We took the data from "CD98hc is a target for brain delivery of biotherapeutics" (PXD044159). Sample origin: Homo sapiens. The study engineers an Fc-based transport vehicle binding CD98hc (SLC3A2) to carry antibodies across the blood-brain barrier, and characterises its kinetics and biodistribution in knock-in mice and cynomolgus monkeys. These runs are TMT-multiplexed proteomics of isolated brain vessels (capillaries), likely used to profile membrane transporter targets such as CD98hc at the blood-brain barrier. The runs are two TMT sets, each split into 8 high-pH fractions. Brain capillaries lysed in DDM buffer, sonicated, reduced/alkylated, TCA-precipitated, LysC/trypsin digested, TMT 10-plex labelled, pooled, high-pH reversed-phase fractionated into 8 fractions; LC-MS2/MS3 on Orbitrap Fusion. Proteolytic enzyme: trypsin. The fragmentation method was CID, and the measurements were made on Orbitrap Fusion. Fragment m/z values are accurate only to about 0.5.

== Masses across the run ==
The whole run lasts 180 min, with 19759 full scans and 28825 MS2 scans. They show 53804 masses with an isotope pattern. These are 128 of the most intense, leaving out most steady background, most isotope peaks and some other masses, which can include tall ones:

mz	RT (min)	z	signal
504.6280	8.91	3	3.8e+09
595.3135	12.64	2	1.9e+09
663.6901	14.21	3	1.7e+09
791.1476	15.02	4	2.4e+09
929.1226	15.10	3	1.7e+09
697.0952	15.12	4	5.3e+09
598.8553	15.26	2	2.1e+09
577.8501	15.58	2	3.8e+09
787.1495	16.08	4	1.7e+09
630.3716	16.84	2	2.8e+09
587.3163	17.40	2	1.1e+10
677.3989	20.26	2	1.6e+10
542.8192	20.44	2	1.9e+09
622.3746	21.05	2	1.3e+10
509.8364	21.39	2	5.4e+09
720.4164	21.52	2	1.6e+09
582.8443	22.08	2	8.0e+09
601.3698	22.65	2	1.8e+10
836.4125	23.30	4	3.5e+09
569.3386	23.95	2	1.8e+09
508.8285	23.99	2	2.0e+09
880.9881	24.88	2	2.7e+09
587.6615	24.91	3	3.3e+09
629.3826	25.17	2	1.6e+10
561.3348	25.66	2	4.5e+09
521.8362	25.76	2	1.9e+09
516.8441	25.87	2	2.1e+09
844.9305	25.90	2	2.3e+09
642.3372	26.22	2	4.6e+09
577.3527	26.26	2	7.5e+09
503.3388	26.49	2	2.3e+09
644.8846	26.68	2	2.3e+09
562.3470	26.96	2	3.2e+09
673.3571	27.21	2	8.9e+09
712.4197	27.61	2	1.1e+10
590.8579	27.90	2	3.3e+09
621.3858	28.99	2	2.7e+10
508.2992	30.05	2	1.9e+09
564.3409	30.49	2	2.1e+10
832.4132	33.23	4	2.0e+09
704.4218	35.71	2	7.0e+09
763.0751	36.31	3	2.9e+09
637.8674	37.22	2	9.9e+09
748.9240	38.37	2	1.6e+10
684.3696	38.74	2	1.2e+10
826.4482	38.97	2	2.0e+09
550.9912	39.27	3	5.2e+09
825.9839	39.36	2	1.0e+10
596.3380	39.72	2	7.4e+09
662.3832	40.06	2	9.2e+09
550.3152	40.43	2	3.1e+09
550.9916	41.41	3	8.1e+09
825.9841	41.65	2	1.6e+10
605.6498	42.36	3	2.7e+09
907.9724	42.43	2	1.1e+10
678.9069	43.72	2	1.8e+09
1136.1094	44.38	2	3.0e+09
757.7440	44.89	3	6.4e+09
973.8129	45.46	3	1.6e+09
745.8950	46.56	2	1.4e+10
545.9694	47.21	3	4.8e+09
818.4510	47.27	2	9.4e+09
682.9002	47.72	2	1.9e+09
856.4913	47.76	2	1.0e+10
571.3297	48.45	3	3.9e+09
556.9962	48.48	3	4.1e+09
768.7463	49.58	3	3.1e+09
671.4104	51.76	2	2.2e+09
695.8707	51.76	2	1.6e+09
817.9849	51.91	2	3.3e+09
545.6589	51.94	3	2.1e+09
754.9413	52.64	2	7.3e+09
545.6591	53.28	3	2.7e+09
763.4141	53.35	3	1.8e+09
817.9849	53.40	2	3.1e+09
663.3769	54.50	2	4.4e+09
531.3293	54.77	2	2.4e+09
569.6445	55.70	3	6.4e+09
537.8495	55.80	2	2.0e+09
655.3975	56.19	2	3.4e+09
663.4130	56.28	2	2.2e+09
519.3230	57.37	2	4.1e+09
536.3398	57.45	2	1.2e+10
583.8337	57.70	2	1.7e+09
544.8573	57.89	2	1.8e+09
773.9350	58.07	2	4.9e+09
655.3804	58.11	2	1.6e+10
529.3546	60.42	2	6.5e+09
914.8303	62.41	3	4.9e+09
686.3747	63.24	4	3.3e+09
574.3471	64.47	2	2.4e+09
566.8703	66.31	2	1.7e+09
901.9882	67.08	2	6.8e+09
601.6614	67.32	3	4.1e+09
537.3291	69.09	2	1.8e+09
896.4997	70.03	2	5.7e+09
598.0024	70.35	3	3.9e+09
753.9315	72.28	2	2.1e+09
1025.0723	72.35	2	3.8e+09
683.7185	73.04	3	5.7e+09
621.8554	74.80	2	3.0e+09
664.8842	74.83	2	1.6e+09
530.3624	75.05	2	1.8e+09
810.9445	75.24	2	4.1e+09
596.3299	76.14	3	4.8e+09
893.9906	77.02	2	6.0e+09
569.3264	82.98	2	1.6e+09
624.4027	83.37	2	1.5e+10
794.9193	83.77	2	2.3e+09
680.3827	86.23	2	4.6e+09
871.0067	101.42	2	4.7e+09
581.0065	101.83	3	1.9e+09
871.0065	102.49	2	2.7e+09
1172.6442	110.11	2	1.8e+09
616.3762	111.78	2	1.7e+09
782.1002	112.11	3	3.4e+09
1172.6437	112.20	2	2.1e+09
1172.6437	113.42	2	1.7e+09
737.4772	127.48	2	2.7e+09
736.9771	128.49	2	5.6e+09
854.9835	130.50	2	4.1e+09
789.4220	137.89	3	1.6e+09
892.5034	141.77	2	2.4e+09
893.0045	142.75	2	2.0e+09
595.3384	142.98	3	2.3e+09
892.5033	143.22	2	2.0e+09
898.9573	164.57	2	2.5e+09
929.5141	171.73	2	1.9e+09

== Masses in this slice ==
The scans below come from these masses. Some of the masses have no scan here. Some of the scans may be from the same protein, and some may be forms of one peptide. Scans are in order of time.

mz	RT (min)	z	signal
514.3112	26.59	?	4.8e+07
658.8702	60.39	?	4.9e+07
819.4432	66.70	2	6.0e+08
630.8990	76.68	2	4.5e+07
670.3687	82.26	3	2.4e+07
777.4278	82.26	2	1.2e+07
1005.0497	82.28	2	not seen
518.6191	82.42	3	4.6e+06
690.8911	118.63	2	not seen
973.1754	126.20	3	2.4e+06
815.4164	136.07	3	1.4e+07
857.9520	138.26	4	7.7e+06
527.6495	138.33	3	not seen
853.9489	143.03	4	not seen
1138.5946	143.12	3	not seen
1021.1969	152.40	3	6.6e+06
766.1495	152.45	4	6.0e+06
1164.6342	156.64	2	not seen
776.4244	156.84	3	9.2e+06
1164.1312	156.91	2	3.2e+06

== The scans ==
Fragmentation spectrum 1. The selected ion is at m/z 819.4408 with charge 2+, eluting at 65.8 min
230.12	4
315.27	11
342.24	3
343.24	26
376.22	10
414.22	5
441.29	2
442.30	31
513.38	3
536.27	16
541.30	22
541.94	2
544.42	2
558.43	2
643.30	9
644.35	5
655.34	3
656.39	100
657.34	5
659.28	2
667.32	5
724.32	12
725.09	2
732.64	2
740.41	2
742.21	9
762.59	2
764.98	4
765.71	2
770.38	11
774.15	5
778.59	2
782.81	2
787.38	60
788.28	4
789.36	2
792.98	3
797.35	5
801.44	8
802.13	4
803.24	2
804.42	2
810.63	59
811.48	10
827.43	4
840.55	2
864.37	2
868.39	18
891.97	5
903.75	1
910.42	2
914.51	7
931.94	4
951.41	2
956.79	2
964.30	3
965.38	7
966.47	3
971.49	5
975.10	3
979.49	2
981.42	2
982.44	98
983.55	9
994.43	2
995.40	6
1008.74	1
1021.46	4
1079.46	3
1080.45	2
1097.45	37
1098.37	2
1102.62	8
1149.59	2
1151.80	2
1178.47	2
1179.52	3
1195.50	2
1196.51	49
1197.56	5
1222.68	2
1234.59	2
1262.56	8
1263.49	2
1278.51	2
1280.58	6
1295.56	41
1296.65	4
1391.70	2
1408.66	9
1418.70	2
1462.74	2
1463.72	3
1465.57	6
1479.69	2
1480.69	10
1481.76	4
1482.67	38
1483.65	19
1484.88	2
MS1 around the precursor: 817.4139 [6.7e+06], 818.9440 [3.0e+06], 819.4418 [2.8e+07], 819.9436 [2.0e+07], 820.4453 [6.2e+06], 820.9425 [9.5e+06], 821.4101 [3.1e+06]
Annotation: 315.27 a(1); 343.24 b(1); 376.22 y(1); 414.22 a(2); 442.30 b(2); 513.38 a(3); 536.27 y(2); 541.30 b(3); 656.39 b(4); 657.34 b(4) isotope; 667.32 y(3); 724.32 y(4); 770.38 b(5); 810.63 parent-H2O 2+; 827.43 b(6); 868.39 y(6); 914.51 b(7); 965.38 y(7)-NH3; 966.47 y(7)-NH3 isotope; 971.49 b(8); 982.44 y(7); 983.55 y(7) isotope; 1079.46 y(8)-H2O; 1097.45 y(8); 1098.37 y(8) isotope; 1102.62 b(9); 1179.52 y(9)-NH3; 1196.51 y(9); 1197.56 y(9) isotope; 1262.56 b(10); 1263.49 b(10) isotope; 1278.51 y(10)-NH3; 1295.56 y(10); 1296.65 y(10) isotope
Top hit: [TMT6plex]-LVVDNGSGMC[Carbamidomethyl]K[TMT6plex] (firm)
Source protein: Actin, cytoplasmic 1 (ACTB, P60709) (or a close relative)

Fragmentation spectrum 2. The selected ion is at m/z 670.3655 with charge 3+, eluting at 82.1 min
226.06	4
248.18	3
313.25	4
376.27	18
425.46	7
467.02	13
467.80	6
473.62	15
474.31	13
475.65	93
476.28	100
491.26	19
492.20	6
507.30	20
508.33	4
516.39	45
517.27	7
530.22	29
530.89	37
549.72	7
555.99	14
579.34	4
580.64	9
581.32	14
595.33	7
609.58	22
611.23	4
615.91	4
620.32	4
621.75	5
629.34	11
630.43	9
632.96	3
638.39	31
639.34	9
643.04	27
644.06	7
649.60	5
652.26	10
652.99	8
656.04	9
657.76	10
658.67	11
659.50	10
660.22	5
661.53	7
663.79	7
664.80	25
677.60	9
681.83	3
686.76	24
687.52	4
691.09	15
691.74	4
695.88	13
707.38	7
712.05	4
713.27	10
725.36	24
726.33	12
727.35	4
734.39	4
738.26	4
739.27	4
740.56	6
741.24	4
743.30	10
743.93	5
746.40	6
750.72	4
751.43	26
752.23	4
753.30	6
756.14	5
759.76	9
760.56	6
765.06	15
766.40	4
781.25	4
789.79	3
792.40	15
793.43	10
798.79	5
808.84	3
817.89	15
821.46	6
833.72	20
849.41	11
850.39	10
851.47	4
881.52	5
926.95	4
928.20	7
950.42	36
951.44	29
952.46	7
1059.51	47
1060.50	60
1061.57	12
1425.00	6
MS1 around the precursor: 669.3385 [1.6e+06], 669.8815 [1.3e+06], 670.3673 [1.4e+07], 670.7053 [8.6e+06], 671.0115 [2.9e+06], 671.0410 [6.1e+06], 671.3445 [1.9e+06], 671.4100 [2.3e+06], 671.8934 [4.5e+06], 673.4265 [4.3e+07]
Annotation: 376.27 y(1); 473.62 b(6) 2+; 475.65 y(6) 2+; 491.26 y(2); 492.20 y(2) isotope; 530.22 b(2) or b(7) 2+; 581.32 y(8) 2+; 609.58 y(9) 2+; 620.32 y(3)-H2O; 629.34 b(3); 638.39 y(3); 639.34 y(3) isotope; 643.04 b(9) 2+; 686.76 b(10) 2+; 691.09 y(10) 2+; 707.38 y(4)-H2O; 725.36 y(4); 726.33 y(4) isotope; 740.56 y(11) 2+; 759.76 b(11) 2+; 792.40 b(4); 793.43 b(4) isotope; 817.89 b(12) 2+; 821.46 a(5); 849.41 b(5); 950.42 y(6); 1059.51 b(7)
Top hit: [TMT6plex]-HYVYGPLPQSFDK[TMT6plex] (firm)
Source protein: Cytochrome c oxidase subunit 4 isoform 1, mitochondrial (COX4I1, P13073)

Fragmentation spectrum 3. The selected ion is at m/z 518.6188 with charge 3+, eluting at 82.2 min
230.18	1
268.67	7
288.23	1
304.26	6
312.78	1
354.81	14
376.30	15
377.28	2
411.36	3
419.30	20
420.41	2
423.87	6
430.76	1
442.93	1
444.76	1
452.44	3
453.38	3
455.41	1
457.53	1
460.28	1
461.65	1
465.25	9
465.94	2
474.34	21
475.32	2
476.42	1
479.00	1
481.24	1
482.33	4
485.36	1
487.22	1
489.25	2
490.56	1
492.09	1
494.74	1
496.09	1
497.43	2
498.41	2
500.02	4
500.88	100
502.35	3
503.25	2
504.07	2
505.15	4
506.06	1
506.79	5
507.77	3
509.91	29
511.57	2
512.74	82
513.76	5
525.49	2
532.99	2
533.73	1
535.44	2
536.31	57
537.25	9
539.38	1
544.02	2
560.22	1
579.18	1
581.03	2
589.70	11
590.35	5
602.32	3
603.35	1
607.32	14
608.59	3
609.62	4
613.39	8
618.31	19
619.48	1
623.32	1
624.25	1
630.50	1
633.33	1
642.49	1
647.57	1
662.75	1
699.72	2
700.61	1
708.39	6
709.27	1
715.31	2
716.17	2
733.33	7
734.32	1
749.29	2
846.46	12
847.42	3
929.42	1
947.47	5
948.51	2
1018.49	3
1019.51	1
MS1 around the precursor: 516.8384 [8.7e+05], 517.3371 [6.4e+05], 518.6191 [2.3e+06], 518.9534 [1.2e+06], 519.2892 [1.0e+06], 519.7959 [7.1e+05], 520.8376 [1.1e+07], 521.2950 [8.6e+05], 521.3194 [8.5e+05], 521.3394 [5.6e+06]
Annotation: 268.67 y(2) 2+; 304.26 y(3) 2+; 354.81 y(4) 2+; 376.30 y(1); 377.28 y(1) isotope; 411.36 y(5) 2+; 423.87 b(6) 2+; 465.25 b(7)-H2O 2+; 474.34 b(7) 2+; 500.88 b(8)-H2O 2+; 509.91 b(8) 2+; 512.74 parent-H2O 3+; 536.31 y(2); 537.25 y(2) isotope; 589.70 b(9) 2+; 602.32 b(4); 603.35 b(4) isotope; 607.32 y(3); 618.31 y(9)-H2O 2+; 708.39 y(4); 709.27 y(4) isotope; 733.33 b(5); 734.32 b(5) isotope; 846.46 b(6); 847.42 b(6) isotope; 947.47 b(7); 948.51 b(7) isotope; 1018.49 b(8); 1019.51 b(8) isotope
Top hit: [TMT6plex]-AVSDMLTAC[Carbamidomethyl]K[TMT6plex] (firm)
Source protein: Talin-2 (TLN2, Q9Y4G6)

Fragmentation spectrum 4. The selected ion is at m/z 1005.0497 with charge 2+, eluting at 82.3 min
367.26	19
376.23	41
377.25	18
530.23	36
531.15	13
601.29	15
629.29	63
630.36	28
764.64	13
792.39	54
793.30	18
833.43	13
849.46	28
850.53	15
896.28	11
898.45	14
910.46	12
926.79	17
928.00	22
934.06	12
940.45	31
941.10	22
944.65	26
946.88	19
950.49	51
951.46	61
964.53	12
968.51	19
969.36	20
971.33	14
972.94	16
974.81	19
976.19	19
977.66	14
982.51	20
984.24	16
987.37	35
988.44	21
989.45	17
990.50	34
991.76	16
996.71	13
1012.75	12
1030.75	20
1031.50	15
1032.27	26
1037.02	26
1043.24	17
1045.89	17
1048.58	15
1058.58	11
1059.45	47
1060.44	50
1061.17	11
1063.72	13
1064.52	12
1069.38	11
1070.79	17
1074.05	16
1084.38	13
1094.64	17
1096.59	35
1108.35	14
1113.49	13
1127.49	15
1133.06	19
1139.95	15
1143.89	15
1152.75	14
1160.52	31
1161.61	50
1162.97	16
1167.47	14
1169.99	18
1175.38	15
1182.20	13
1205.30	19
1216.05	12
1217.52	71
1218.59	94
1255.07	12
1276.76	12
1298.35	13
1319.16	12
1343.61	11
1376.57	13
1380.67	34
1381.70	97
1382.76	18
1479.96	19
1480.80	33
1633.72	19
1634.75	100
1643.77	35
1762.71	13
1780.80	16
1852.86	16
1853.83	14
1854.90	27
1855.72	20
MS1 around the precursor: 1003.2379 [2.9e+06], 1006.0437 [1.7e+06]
The same neutral mass as scan 2, at another charge and at about the same time. Shared peaks include scan 2's b(3), b(4), b(5), b(7), y(1) and y(6).
Annotation: 367.26 b(1); 376.23 y(1); 530.23 b(2); 531.15 b(2) isotope; 601.29 a(3); 629.29 b(3); 630.36 b(3) isotope; 792.39 b(4); 793.30 b(4) isotope; 849.46 b(5); 850.53 b(5) isotope; 950.49 y(6); 1031.50 a(7); 1059.45 b(7); 1160.52 y(8); 1217.52 y(9); 1380.67 y(10); 1633.72 b(12)
Top hit: [TMT6plex]-HYVYGPLPQSFDK[TMT6plex] (firm)
Source protein: Cytochrome c oxidase subunit 4 isoform 1, mitochondrial (COX4I1, P13073)

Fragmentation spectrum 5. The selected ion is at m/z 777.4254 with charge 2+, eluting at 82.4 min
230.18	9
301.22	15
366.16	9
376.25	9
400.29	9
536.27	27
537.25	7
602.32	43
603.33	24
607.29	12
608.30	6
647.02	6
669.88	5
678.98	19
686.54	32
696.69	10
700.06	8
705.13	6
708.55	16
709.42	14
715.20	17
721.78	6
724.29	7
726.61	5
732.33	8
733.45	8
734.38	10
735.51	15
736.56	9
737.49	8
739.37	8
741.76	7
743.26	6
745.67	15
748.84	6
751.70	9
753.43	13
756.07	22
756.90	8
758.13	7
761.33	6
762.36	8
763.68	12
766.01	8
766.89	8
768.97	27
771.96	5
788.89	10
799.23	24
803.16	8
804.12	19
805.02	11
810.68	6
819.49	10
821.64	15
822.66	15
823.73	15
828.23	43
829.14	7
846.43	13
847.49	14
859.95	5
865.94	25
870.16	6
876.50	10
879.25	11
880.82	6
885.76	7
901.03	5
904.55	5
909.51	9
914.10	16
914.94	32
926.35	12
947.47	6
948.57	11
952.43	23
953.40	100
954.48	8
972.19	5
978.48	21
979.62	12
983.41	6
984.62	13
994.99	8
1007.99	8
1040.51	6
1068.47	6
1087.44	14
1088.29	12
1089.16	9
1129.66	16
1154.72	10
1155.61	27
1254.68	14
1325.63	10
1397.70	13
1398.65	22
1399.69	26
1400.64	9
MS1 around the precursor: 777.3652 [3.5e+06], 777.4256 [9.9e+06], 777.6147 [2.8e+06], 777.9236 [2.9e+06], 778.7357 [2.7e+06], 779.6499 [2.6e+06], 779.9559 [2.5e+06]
Same neutral mass as scan 3, in a different charge state and at about the same time. Shared peaks include that scan's b(4), b(5), b(6), b(7), y(1), y(2) and y(3).
Annotation: 301.22 b(1); 376.25 y(1); 400.29 b(2); 536.27 y(2); 537.25 y(2) isotope; 602.32 b(4); 607.29 y(3); 733.45 b(5); 846.43 b(6); 947.47 b(7); 952.43 y(6)
Top hit: [TMT6plex]-AVSDMLTAC[Carbamidomethyl]K[TMT6plex] (firm)
Source protein: Talin-2 (TLN2, Q9Y4G6)

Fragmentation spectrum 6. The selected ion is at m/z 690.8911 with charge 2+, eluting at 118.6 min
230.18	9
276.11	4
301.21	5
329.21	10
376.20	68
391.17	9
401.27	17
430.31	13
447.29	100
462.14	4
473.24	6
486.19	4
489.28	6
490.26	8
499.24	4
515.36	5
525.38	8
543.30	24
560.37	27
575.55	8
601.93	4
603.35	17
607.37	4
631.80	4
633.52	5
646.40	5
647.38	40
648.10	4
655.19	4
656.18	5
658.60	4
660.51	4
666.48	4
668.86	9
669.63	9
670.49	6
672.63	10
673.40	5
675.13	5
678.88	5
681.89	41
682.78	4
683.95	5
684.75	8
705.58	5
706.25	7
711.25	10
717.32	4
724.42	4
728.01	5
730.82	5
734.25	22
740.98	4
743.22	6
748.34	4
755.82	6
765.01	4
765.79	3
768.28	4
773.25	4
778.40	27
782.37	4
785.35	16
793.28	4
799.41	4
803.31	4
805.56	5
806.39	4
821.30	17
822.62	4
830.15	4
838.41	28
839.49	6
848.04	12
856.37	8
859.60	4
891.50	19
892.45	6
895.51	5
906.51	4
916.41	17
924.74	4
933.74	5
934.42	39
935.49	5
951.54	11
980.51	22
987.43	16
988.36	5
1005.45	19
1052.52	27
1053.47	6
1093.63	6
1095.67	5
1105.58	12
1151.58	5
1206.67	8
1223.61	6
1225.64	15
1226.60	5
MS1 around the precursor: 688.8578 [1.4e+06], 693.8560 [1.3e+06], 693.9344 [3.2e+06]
Annotation: 276.11 b(2); 376.20 y(1); 391.17 b(3); 430.31 y(2)-NH3; 447.29 y(2); 462.14 a(4); 473.24 b(4)-NH3; 490.26 b(4); 543.30 y(3)-NH3; 560.37 y(3); 603.35 b(5); 647.38 y(4); 681.89 parent-H2O 2+; 717.32 b(6)-NH3; 734.25 b(6); 778.40 y(5); 803.31 b(7)-H2O; 821.30 b(7); 891.50 y(6); 892.45 y(6) isotope; 916.41 b(8)-H2O; 934.42 b(8); 935.49 b(8) isotope; 987.43 b(9)-H2O; 1005.45 b(9); 1105.58 y(8)
Top hit: FQDVLMSLAK[TMT6plex] (firm)
Source protein: Talin-2 (TLN2, Q9Y4G6)

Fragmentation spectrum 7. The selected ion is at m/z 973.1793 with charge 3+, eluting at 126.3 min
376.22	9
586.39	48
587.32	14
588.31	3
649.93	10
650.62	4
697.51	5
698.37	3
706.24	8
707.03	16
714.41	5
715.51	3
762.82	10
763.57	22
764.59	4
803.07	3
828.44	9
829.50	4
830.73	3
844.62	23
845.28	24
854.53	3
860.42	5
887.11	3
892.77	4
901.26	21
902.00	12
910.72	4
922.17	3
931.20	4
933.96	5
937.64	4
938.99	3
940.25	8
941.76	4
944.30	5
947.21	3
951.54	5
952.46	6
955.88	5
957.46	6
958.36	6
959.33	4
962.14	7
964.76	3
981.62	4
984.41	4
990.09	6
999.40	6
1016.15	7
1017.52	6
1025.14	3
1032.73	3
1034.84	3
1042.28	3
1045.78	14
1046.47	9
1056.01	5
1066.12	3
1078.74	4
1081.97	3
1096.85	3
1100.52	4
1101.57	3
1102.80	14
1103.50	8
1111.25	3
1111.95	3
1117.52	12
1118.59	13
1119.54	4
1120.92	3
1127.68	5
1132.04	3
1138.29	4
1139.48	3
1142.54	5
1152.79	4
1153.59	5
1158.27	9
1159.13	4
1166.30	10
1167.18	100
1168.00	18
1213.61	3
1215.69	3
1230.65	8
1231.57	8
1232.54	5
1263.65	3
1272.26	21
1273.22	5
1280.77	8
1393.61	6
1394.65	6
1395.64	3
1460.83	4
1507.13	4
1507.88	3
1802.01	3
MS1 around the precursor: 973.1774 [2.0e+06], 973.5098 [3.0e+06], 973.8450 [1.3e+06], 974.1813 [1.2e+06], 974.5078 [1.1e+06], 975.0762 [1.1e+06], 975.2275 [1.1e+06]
Annotation: 376.22 y(1); 586.39 y(3); 587.32 y(3) isotope; 649.93 b(9) 2+; 714.41 y(4); 762.82 b(11) 2+; 828.44 y(5); 829.50 y(5) isotope; 844.62 b(12) 2+; 901.26 b(13) 2+; 951.54 y(14) 2+; 957.46 y(6); 999.40 b(6)-NH3; 1045.78 b(15) 2+; 1100.52 y(7)-NH3; 1101.57 y(7)-NH3 isotope; 1102.80 b(16) 2+; 1117.52 y(7); 1166.30 b(17) 2+ or b(8)-H2O; 1213.61 y(8)-NH3; 1230.65 y(8)
Top hit: [TMT6plex]-NVFHC[Carbamidomethyl]EPANILYIC[Carbamidomethyl]ENQPLK[TMT6plex] (firm)
Source protein: Schlafen family member 5 (SLFN5, Q08AF3)

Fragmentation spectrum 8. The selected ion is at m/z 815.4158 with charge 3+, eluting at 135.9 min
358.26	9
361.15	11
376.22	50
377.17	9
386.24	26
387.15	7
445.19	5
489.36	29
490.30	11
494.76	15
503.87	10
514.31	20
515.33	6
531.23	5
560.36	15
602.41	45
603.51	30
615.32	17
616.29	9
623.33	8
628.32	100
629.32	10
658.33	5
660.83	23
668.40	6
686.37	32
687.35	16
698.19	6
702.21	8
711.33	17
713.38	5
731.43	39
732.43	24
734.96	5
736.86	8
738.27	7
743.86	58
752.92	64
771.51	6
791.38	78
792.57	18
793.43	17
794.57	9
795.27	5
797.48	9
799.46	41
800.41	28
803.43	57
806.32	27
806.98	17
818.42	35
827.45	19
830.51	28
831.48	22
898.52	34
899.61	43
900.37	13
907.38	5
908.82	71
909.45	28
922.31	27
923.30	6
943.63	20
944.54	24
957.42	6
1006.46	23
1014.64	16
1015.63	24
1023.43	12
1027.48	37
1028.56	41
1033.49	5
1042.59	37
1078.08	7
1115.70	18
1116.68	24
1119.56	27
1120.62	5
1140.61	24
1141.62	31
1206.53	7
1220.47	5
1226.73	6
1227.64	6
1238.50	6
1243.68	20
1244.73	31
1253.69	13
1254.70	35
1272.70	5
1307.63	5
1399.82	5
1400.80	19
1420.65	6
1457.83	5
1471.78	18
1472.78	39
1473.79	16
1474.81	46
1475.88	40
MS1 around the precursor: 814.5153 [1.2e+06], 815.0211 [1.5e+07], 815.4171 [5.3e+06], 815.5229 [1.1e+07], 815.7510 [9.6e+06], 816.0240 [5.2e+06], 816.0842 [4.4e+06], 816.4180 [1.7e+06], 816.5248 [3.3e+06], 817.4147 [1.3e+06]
Annotation: 361.15 y(3); 514.31 y(5)-NH3; 515.33 y(5)-NH3 isotope; 531.23 y(5); 623.33 b(10)-H2O 2+; 628.32 y(6); 629.32 y(6) isotope; 660.83 b(11) 2+; 752.92 b(13)-H2O 2+; 791.38 y(7); 792.57 y(7) isotope; 806.32 b(5); 818.42 b(14)-H2O 2+; 827.45 b(14) 2+; 907.38 b(6); 908.82 b(15) 2+; 922.31 y(8); 923.30 y(8) isotope; 957.42 b(16) 2+; 1006.46 b(7) or y(9)-NH3; 1023.43 y(9); 1033.49 b(18)-H2O 2+; 1042.59 b(18) 2+; 1078.08 b(19) 2+; 1119.56 b(8); 1120.62 b(8) isotope; 1206.53 b(9); 1238.50 y(12); 1307.63 y(13)-H2O; 1420.65 y(14)-H2O
Top hit: [TMT6plex]-DLYANTVLSGGTTMYPGIADR (firm)
Source protein: Actin, cytoplasmic 1 (ACTB, P60709) (or a close relative)

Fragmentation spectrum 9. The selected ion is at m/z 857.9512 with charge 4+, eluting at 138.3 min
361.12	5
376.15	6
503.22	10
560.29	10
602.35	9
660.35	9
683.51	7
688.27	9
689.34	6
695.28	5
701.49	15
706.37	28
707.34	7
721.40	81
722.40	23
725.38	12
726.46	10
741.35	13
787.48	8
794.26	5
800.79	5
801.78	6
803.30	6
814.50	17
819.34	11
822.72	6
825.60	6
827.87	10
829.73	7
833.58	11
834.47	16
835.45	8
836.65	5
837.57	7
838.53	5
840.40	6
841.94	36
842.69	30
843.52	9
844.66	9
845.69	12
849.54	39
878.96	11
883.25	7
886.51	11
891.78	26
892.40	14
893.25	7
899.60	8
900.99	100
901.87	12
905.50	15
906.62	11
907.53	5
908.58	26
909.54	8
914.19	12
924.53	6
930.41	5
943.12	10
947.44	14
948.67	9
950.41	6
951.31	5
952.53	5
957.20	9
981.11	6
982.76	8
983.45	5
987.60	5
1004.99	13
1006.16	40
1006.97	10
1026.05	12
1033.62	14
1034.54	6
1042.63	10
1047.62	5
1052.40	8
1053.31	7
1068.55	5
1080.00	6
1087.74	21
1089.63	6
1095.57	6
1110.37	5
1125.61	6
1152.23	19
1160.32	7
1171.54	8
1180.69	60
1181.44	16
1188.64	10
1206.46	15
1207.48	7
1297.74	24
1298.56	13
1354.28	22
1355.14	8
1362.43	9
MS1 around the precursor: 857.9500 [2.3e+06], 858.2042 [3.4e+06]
Annotation: nothing assigned
Top hit: no confident match

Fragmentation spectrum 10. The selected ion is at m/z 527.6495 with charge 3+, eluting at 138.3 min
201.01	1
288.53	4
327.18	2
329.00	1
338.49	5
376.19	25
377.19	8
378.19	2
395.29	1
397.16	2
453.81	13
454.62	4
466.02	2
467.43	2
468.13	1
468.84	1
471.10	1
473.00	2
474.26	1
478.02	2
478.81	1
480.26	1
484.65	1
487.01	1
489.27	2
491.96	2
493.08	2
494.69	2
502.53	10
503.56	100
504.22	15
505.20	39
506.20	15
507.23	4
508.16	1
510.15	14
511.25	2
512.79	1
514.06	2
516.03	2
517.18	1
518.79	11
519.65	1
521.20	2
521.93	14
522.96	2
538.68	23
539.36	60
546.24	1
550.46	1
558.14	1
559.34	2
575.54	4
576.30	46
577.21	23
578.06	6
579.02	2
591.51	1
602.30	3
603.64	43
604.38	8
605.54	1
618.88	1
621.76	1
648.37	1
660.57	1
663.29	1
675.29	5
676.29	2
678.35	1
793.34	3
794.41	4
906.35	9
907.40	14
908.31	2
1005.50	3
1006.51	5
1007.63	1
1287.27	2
Annotation: 288.53 y(3) 2+; 376.19 y(1); 377.19 y(1) isotope; 453.81 b(6) 2+; 502.53 y(7) 2+; 503.56 b(7) 2+; 505.20 y(2); 506.20 y(2) isotope; 521.93 parent-H2O 3+; 538.68 b(8) 2+; 576.30 y(3) or y(8) 2+; 603.64 b(9) 2+; 675.29 y(4); 676.29 y(4) isotope; 793.34 b(5); 906.35 b(6); 1005.50 b(7)
Top hit: [TMT6plex]-SLFTDLVAEK[TMT6plex] (firm)
Source protein: Pregnancy zone protein (PZP, P20742)

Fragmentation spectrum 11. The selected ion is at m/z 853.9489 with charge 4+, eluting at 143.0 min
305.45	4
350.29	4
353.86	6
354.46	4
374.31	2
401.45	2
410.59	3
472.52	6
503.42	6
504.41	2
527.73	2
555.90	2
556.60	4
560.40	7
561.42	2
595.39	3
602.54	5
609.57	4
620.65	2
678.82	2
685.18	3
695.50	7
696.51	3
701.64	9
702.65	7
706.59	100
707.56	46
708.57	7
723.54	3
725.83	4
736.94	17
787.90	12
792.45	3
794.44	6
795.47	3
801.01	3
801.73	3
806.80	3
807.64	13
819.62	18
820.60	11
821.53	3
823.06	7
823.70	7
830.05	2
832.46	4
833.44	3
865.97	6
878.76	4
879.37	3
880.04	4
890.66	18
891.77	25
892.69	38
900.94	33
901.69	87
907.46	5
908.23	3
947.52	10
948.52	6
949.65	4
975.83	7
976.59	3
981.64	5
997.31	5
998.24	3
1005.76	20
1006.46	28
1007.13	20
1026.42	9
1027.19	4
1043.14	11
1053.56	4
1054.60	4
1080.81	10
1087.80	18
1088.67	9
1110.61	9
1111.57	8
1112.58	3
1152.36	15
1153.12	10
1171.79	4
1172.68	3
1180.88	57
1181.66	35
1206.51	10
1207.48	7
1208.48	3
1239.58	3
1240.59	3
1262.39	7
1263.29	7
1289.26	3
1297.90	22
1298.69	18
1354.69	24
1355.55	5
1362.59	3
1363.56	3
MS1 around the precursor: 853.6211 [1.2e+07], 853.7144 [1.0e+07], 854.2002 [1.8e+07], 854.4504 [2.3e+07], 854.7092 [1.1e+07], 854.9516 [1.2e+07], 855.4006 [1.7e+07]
Annotation: 401.45 y(3); 472.52 y(4); 602.54 b(4); 609.57 y(5); 701.64 b(5); 706.59 y(6); 707.56 y(6) isotope; 819.62 y(7); 820.60 y(7) isotope; 832.46 b(6); 890.66 y(8); 900.94 b(16) 2+; 947.52 b(7); 948.52 b(7) isotope; 1006.46 b(18) 2+; 1026.42 y(18) 2+; 1053.56 y(9); 1087.80 b(19) 2+; 1110.61 y(10); 1111.57 y(10) isotope; 1152.36 b(20) 2+; 1180.88 b(21) 2+; 1206.51 b(10); 1207.48 b(10) isotope; 1297.90 b(23) 2+
Top hit: [TMT6plex]-TTGIVMDSGDGVTHTVPIYEGYALPHAILR (firm)
Source protein: Actin, cytoplasmic 1 (ACTB, P60709) (or a close relative)

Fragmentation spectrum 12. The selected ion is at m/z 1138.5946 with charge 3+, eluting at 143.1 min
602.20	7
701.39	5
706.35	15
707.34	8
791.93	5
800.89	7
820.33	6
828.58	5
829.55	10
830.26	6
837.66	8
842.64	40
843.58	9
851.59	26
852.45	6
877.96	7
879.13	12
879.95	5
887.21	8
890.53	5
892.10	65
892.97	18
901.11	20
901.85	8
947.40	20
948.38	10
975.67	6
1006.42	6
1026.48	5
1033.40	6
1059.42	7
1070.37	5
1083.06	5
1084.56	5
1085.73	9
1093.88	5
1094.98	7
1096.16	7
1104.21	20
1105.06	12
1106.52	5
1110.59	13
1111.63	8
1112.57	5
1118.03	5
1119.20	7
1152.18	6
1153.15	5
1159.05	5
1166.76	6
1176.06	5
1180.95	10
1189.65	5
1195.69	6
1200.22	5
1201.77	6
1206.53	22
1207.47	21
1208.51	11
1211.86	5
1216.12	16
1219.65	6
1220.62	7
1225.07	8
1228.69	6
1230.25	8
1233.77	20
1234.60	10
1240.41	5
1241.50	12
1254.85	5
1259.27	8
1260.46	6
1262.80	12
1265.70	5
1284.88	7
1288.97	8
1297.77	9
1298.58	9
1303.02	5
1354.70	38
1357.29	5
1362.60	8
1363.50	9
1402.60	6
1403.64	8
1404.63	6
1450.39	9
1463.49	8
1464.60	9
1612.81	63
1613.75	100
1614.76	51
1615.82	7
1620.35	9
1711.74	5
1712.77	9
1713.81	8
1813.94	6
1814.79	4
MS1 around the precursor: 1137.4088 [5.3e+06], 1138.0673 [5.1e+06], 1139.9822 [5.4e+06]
Annotation: nothing assigned
Top hit: not identified

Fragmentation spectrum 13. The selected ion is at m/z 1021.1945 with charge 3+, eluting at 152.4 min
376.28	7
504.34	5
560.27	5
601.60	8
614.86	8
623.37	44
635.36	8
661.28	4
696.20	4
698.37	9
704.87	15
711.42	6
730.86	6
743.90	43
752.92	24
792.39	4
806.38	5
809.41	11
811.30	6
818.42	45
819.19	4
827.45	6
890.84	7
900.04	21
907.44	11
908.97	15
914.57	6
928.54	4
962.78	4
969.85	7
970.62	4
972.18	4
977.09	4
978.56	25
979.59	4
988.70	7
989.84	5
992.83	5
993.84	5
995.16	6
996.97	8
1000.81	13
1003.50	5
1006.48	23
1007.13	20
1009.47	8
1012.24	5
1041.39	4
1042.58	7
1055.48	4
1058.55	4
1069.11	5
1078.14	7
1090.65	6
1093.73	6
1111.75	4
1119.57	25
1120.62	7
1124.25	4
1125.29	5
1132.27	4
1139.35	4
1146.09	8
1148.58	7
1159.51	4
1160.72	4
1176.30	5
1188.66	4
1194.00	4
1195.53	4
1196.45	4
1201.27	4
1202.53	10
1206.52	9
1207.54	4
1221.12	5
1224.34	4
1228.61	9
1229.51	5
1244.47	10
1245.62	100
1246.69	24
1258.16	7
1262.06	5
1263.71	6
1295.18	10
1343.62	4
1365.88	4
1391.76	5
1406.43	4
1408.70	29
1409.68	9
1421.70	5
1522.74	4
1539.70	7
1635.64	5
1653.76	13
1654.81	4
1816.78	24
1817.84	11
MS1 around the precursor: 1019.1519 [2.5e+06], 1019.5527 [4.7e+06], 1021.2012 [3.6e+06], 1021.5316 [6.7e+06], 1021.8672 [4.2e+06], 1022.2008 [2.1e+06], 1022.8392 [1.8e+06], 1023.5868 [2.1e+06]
Relative to scan 8, the neutral mass is about 617.34 Da heavier. Recurring here: scan 8's b(5), b(8), b(9), b(14) 2+, b(15) 2+ and b(18) 2+. Shifted by that mass: scan 8's y(3) to 978.56 (y(6) here), y(5) to 1148.58 (y(8) here), y(6) to 1245.62 (y(9) here), y(7) to 1408.70 (y(10) here), y(8) to 1539.70 (y(11) here).
Annotation: 376.28 y(1); 504.34 y(2); 623.37 y(9) 2+; 635.36 y(3); 704.87 y(10) 2+; 711.42 b(12) 2+; 752.92 b(13)-H2O 2+ or y(19) 3+; 792.39 y(4); 806.38 b(5); 818.42 b(14)-H2O 2+; 827.45 b(14) 2+; 900.04 y(14) 2+ or b(15)-H2O 2+; 907.44 y(5) or b(6); 908.97 b(15) 2+; 928.54 y(15) 2+; 972.18 y(16) 2+; 978.56 y(6); 979.59 y(6) isotope; 1006.48 b(7); 1042.58 b(18) 2+; 1119.57 b(8); 1120.62 b(8) isotope; 1148.58 y(8); 1188.66 b(9)-H2O; 1206.52 b(9); 1207.54 b(9) isotope; 1221.12 y(21) 2+; 1228.61 y(9)-NH3; 1229.51 y(9)-NH3 isotope; 1245.62 y(9); 1246.69 y(9) isotope; 1263.71 b(10); 1343.62 b(23) 2+; 1408.70 y(10); 1409.68 y(10) isotope; 1421.70 b(12); 1539.70 y(11); 1653.76 b(14); 1654.81 b(14) isotope; 1816.78 b(15); 1817.84 b(15) isotope
Top hit: [TMT6plex]-DLYANTVLSGGTTMYPGIADR[Deamidated]MQK[TMT6plex] (good)
Source protein: Actin, cytoplasmic 1 (ACTB, P60709) (or a close relative)

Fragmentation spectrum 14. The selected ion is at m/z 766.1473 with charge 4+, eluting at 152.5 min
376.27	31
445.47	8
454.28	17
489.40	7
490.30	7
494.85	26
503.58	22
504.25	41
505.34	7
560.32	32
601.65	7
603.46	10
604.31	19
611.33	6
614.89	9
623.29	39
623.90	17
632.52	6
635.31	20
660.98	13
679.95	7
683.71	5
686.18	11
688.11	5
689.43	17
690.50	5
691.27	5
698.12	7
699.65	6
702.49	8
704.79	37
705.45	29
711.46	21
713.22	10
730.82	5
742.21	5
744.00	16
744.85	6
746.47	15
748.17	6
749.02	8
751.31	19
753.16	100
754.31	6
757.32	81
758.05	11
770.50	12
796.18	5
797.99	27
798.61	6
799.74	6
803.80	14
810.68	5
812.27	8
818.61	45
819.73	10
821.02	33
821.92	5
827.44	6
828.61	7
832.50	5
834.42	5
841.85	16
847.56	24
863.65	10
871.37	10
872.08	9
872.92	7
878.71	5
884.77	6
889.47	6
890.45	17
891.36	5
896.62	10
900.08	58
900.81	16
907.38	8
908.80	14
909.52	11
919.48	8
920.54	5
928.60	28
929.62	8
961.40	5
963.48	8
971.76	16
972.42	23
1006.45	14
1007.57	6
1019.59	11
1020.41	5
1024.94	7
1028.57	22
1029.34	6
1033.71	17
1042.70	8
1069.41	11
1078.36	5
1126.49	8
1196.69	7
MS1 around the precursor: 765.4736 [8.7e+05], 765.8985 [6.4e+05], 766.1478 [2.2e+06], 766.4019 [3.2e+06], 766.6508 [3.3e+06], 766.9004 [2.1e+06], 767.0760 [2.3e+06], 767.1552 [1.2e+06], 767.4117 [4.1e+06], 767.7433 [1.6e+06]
Annotation: 376.27 y(1); 454.28 y(5) 2+ or b(6) 2+; 560.32 b(8) 2+; 686.18 y(17) 3+; 704.79 y(10) 2+; 711.46 b(12) 2+; 753.16 b(13)-H2O 2+ or y(19) 3+; 770.50 y(11) 2+; 818.61 b(14)-H2O 2+; 821.02 y(12) 2+; 827.44 b(14) 2+; 871.37 y(13) 2+; 890.45 b(6)-NH3 or y(5)-NH3; 900.08 y(14) 2+; 928.60 y(15) 2+; 972.42 y(16) 2+; 1006.45 b(7); 1007.57 b(7) isotope; 1028.57 y(17) 2+; 1033.71 b(18)-H2O 2+
Top hit: [TMT6plex]-DLYANTVLSGGTTMYPGIADRMQ[Deamidated]K[TMT6plex] (tentative); or [TMT6plex]-DLYANTVLSGGTTMYPGIADR[Deamidated]MQK[TMT6plex] (speculative)
Too few site-determining ions to place the modification firmly.
Source protein: Actin, cytoplasmic 1 (ACTB, P60709) (or a close relative), if the peptide is right

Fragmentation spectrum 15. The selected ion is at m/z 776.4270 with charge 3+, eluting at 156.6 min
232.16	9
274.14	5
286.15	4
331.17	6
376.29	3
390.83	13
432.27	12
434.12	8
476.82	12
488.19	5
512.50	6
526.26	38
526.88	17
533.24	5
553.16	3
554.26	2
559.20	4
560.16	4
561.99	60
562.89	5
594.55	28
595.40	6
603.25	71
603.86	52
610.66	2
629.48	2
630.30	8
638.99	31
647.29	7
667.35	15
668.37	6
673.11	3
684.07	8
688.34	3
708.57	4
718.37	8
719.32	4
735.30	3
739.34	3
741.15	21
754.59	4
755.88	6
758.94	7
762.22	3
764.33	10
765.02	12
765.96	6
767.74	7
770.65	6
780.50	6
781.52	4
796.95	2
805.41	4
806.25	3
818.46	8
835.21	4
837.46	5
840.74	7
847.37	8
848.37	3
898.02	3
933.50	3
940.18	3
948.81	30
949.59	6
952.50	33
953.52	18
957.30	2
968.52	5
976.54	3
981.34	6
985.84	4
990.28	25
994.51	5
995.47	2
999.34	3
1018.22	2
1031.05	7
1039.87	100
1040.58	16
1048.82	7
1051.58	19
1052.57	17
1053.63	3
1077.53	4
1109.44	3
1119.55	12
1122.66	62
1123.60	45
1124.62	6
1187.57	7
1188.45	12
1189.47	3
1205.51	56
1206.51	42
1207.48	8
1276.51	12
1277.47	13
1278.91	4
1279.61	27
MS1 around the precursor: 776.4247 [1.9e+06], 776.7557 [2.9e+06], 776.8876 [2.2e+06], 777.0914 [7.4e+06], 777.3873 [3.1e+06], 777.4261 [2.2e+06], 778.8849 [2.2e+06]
Annotation: 232.16 y(2); 331.17 y(3); 390.83 b(6) 2+; 432.27 y(4); 476.82 b(8) 2+; 526.26 a(4) or b(9) 2+; 533.24 y(5); 561.99 b(10) 2+; 603.25 y(11) 2+; 638.99 y(12) 2+; 647.29 y(6); 667.35 b(5) or b(12) 2+; 688.34 y(13) 2+; 718.37 y(7); 719.32 y(7) isotope; 741.15 b(13) 2+; 780.50 b(6); 805.41 b(14) 2+; 837.46 b(7); 847.37 y(8); 848.37 y(8) isotope; 948.81 b(17) 2+; 952.50 b(8); 953.52 b(8) isotope; 994.51 y(9); 995.47 y(9) isotope; 1051.58 b(9); 1122.66 b(10); 1123.60 b(10) isotope; 1205.51 y(11); 1206.51 y(11) isotope; 1276.51 y(12)
Top hit: [TMT6plex]-PGGLLLGDVAPNFEANTTVGR (firm)
Source protein: Peroxiredoxin-6 (PRDX6, P30041)

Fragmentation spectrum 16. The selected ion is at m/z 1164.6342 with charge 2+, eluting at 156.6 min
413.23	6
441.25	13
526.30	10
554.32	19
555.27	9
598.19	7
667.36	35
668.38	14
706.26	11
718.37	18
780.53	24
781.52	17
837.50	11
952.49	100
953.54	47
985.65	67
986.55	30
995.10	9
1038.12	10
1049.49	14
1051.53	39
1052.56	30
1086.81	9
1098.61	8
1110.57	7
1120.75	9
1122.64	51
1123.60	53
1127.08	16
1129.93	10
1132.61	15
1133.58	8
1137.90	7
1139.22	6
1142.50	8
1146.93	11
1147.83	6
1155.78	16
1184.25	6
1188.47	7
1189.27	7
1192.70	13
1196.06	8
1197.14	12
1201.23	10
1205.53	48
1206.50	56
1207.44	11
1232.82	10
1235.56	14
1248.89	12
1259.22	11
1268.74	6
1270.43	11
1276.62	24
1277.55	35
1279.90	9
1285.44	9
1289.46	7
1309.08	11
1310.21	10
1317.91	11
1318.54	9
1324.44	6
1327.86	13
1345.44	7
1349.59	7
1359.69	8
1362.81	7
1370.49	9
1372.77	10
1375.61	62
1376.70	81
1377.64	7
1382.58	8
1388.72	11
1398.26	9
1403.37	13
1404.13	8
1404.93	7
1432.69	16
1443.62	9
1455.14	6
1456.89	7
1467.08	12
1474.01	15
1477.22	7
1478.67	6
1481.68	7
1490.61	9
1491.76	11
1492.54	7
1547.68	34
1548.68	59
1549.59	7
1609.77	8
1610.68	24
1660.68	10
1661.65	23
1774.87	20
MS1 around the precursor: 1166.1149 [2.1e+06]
Annotation: 413.23 a(3); 441.25 b(3); 526.30 a(4); 554.32 b(4); 555.27 b(4) isotope; 667.36 b(5); 668.38 b(5) isotope; 718.37 y(7); 780.53 b(6); 837.50 b(7); 952.49 b(8); 953.54 b(8) isotope; 1051.53 b(9); 1052.56 b(9) isotope; 1122.64 b(10); 1155.78 parent-H2O 2+; 1188.47 y(11)-H2O; 1206.50 y(11); 1207.44 y(11) isotope; 1277.55 y(12); 1376.70 y(13); 1377.64 y(13) isotope; 1481.68 b(13); 1491.76 y(14); 1548.68 y(15); 1549.59 y(15) isotope; 1610.68 b(14); 1661.65 y(16); 1774.87 y(17)
Top hit: [TMT6plex]-PGGLLLGDVAPN[Deamidated]FEANTTVGR (tentative); or [TMT6plex]-PGGLLLGDVAPNFEANTTVGR via the M+1 peak (speculative)
A deamidated peptide is hard to tell from a heavier isotope of the unmodified one.
Source protein: Peroxiredoxin-6 (PRDX6, P30041), if the peptide is right

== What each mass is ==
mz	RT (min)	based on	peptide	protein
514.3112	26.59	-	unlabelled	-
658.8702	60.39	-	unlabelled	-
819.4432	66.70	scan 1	[TMT6plex]-LVVDNGSGMC[Carbamidomethyl]K[TMT6plex]	ACTB (or a close relative)
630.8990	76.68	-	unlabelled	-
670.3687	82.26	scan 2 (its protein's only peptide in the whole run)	[TMT6plex]-HYVYGPLPQSFDK[TMT6plex]	COX4I1 (rests on one peptide)
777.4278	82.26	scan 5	[TMT6plex]-AVSDMLTAC[Carbamidomethyl]K[TMT6plex]	TLN2
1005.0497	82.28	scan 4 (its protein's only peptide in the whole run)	[TMT6plex]-HYVYGPLPQSFDK[TMT6plex]	COX4I1 (rests on one peptide)
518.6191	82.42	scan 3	[TMT6plex]-AVSDMLTAC[Carbamidomethyl]K[TMT6plex]	TLN2
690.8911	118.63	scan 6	FQDVLMSLAK[TMT6plex]	TLN2
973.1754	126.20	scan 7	[TMT6plex]-NVFHC[Carbamidomethyl]EPANILYIC[Carbamidomethyl]ENQPLK[TMT6plex]	SLFN5
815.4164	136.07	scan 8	[TMT6plex]-DLYANTVLSGGTTMYPGIADR	ACTB (or a close relative)
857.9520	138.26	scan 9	unlabelled	-
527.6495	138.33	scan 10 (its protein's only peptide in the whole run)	[TMT6plex]-SLFTDLVAEK[TMT6plex]	PZP (rests on one peptide)
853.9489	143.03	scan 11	[TMT6plex]-TTGIVMDSGDGVTHTVPIYEGYALPHAILR	ACTB (or a close relative)
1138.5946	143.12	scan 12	unlabelled	-
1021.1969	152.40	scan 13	[TMT6plex]-DLYANTVLSGGTTMYPGIADR[Deamidated]MQK[TMT6plex]	ACTB (or a close relative)
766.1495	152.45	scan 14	[TMT6plex]-DLYANTVLSGGTTMYPGIADRMQ[Deamidated]K[TMT6plex] (only a guess)	ACTB (or a close relative), if the peptide is right
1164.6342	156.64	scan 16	[TMT6plex]-PGGLLLGDVAPN[Deamidated]FEANTTVGR (only a guess)	PRDX6, if the peptide is right
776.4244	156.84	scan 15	[TMT6plex]-PGGLLLGDVAPNFEANTTVGR	PRDX6
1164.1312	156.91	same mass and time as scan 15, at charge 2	[TMT6plex]-PGGLLLGDVAPNFEANTTVGR	PRDX6

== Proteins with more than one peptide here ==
- Scans 1, 8, 11 and 13: 4 peptides of Actin, cytoplasmic 1 (ACTB, P60709). These scans cover residues 8-18, 148-177 and 292-315 of its 375 residues. Each could also come from a close relative. Scan 14 may belong here too.
- Scans 3, 5 and 6: 2 peptides of Talin-2 (TLN2, Q9Y4G6). These scans cover residues 667-676 and 2212-2221 of its 2542 residues.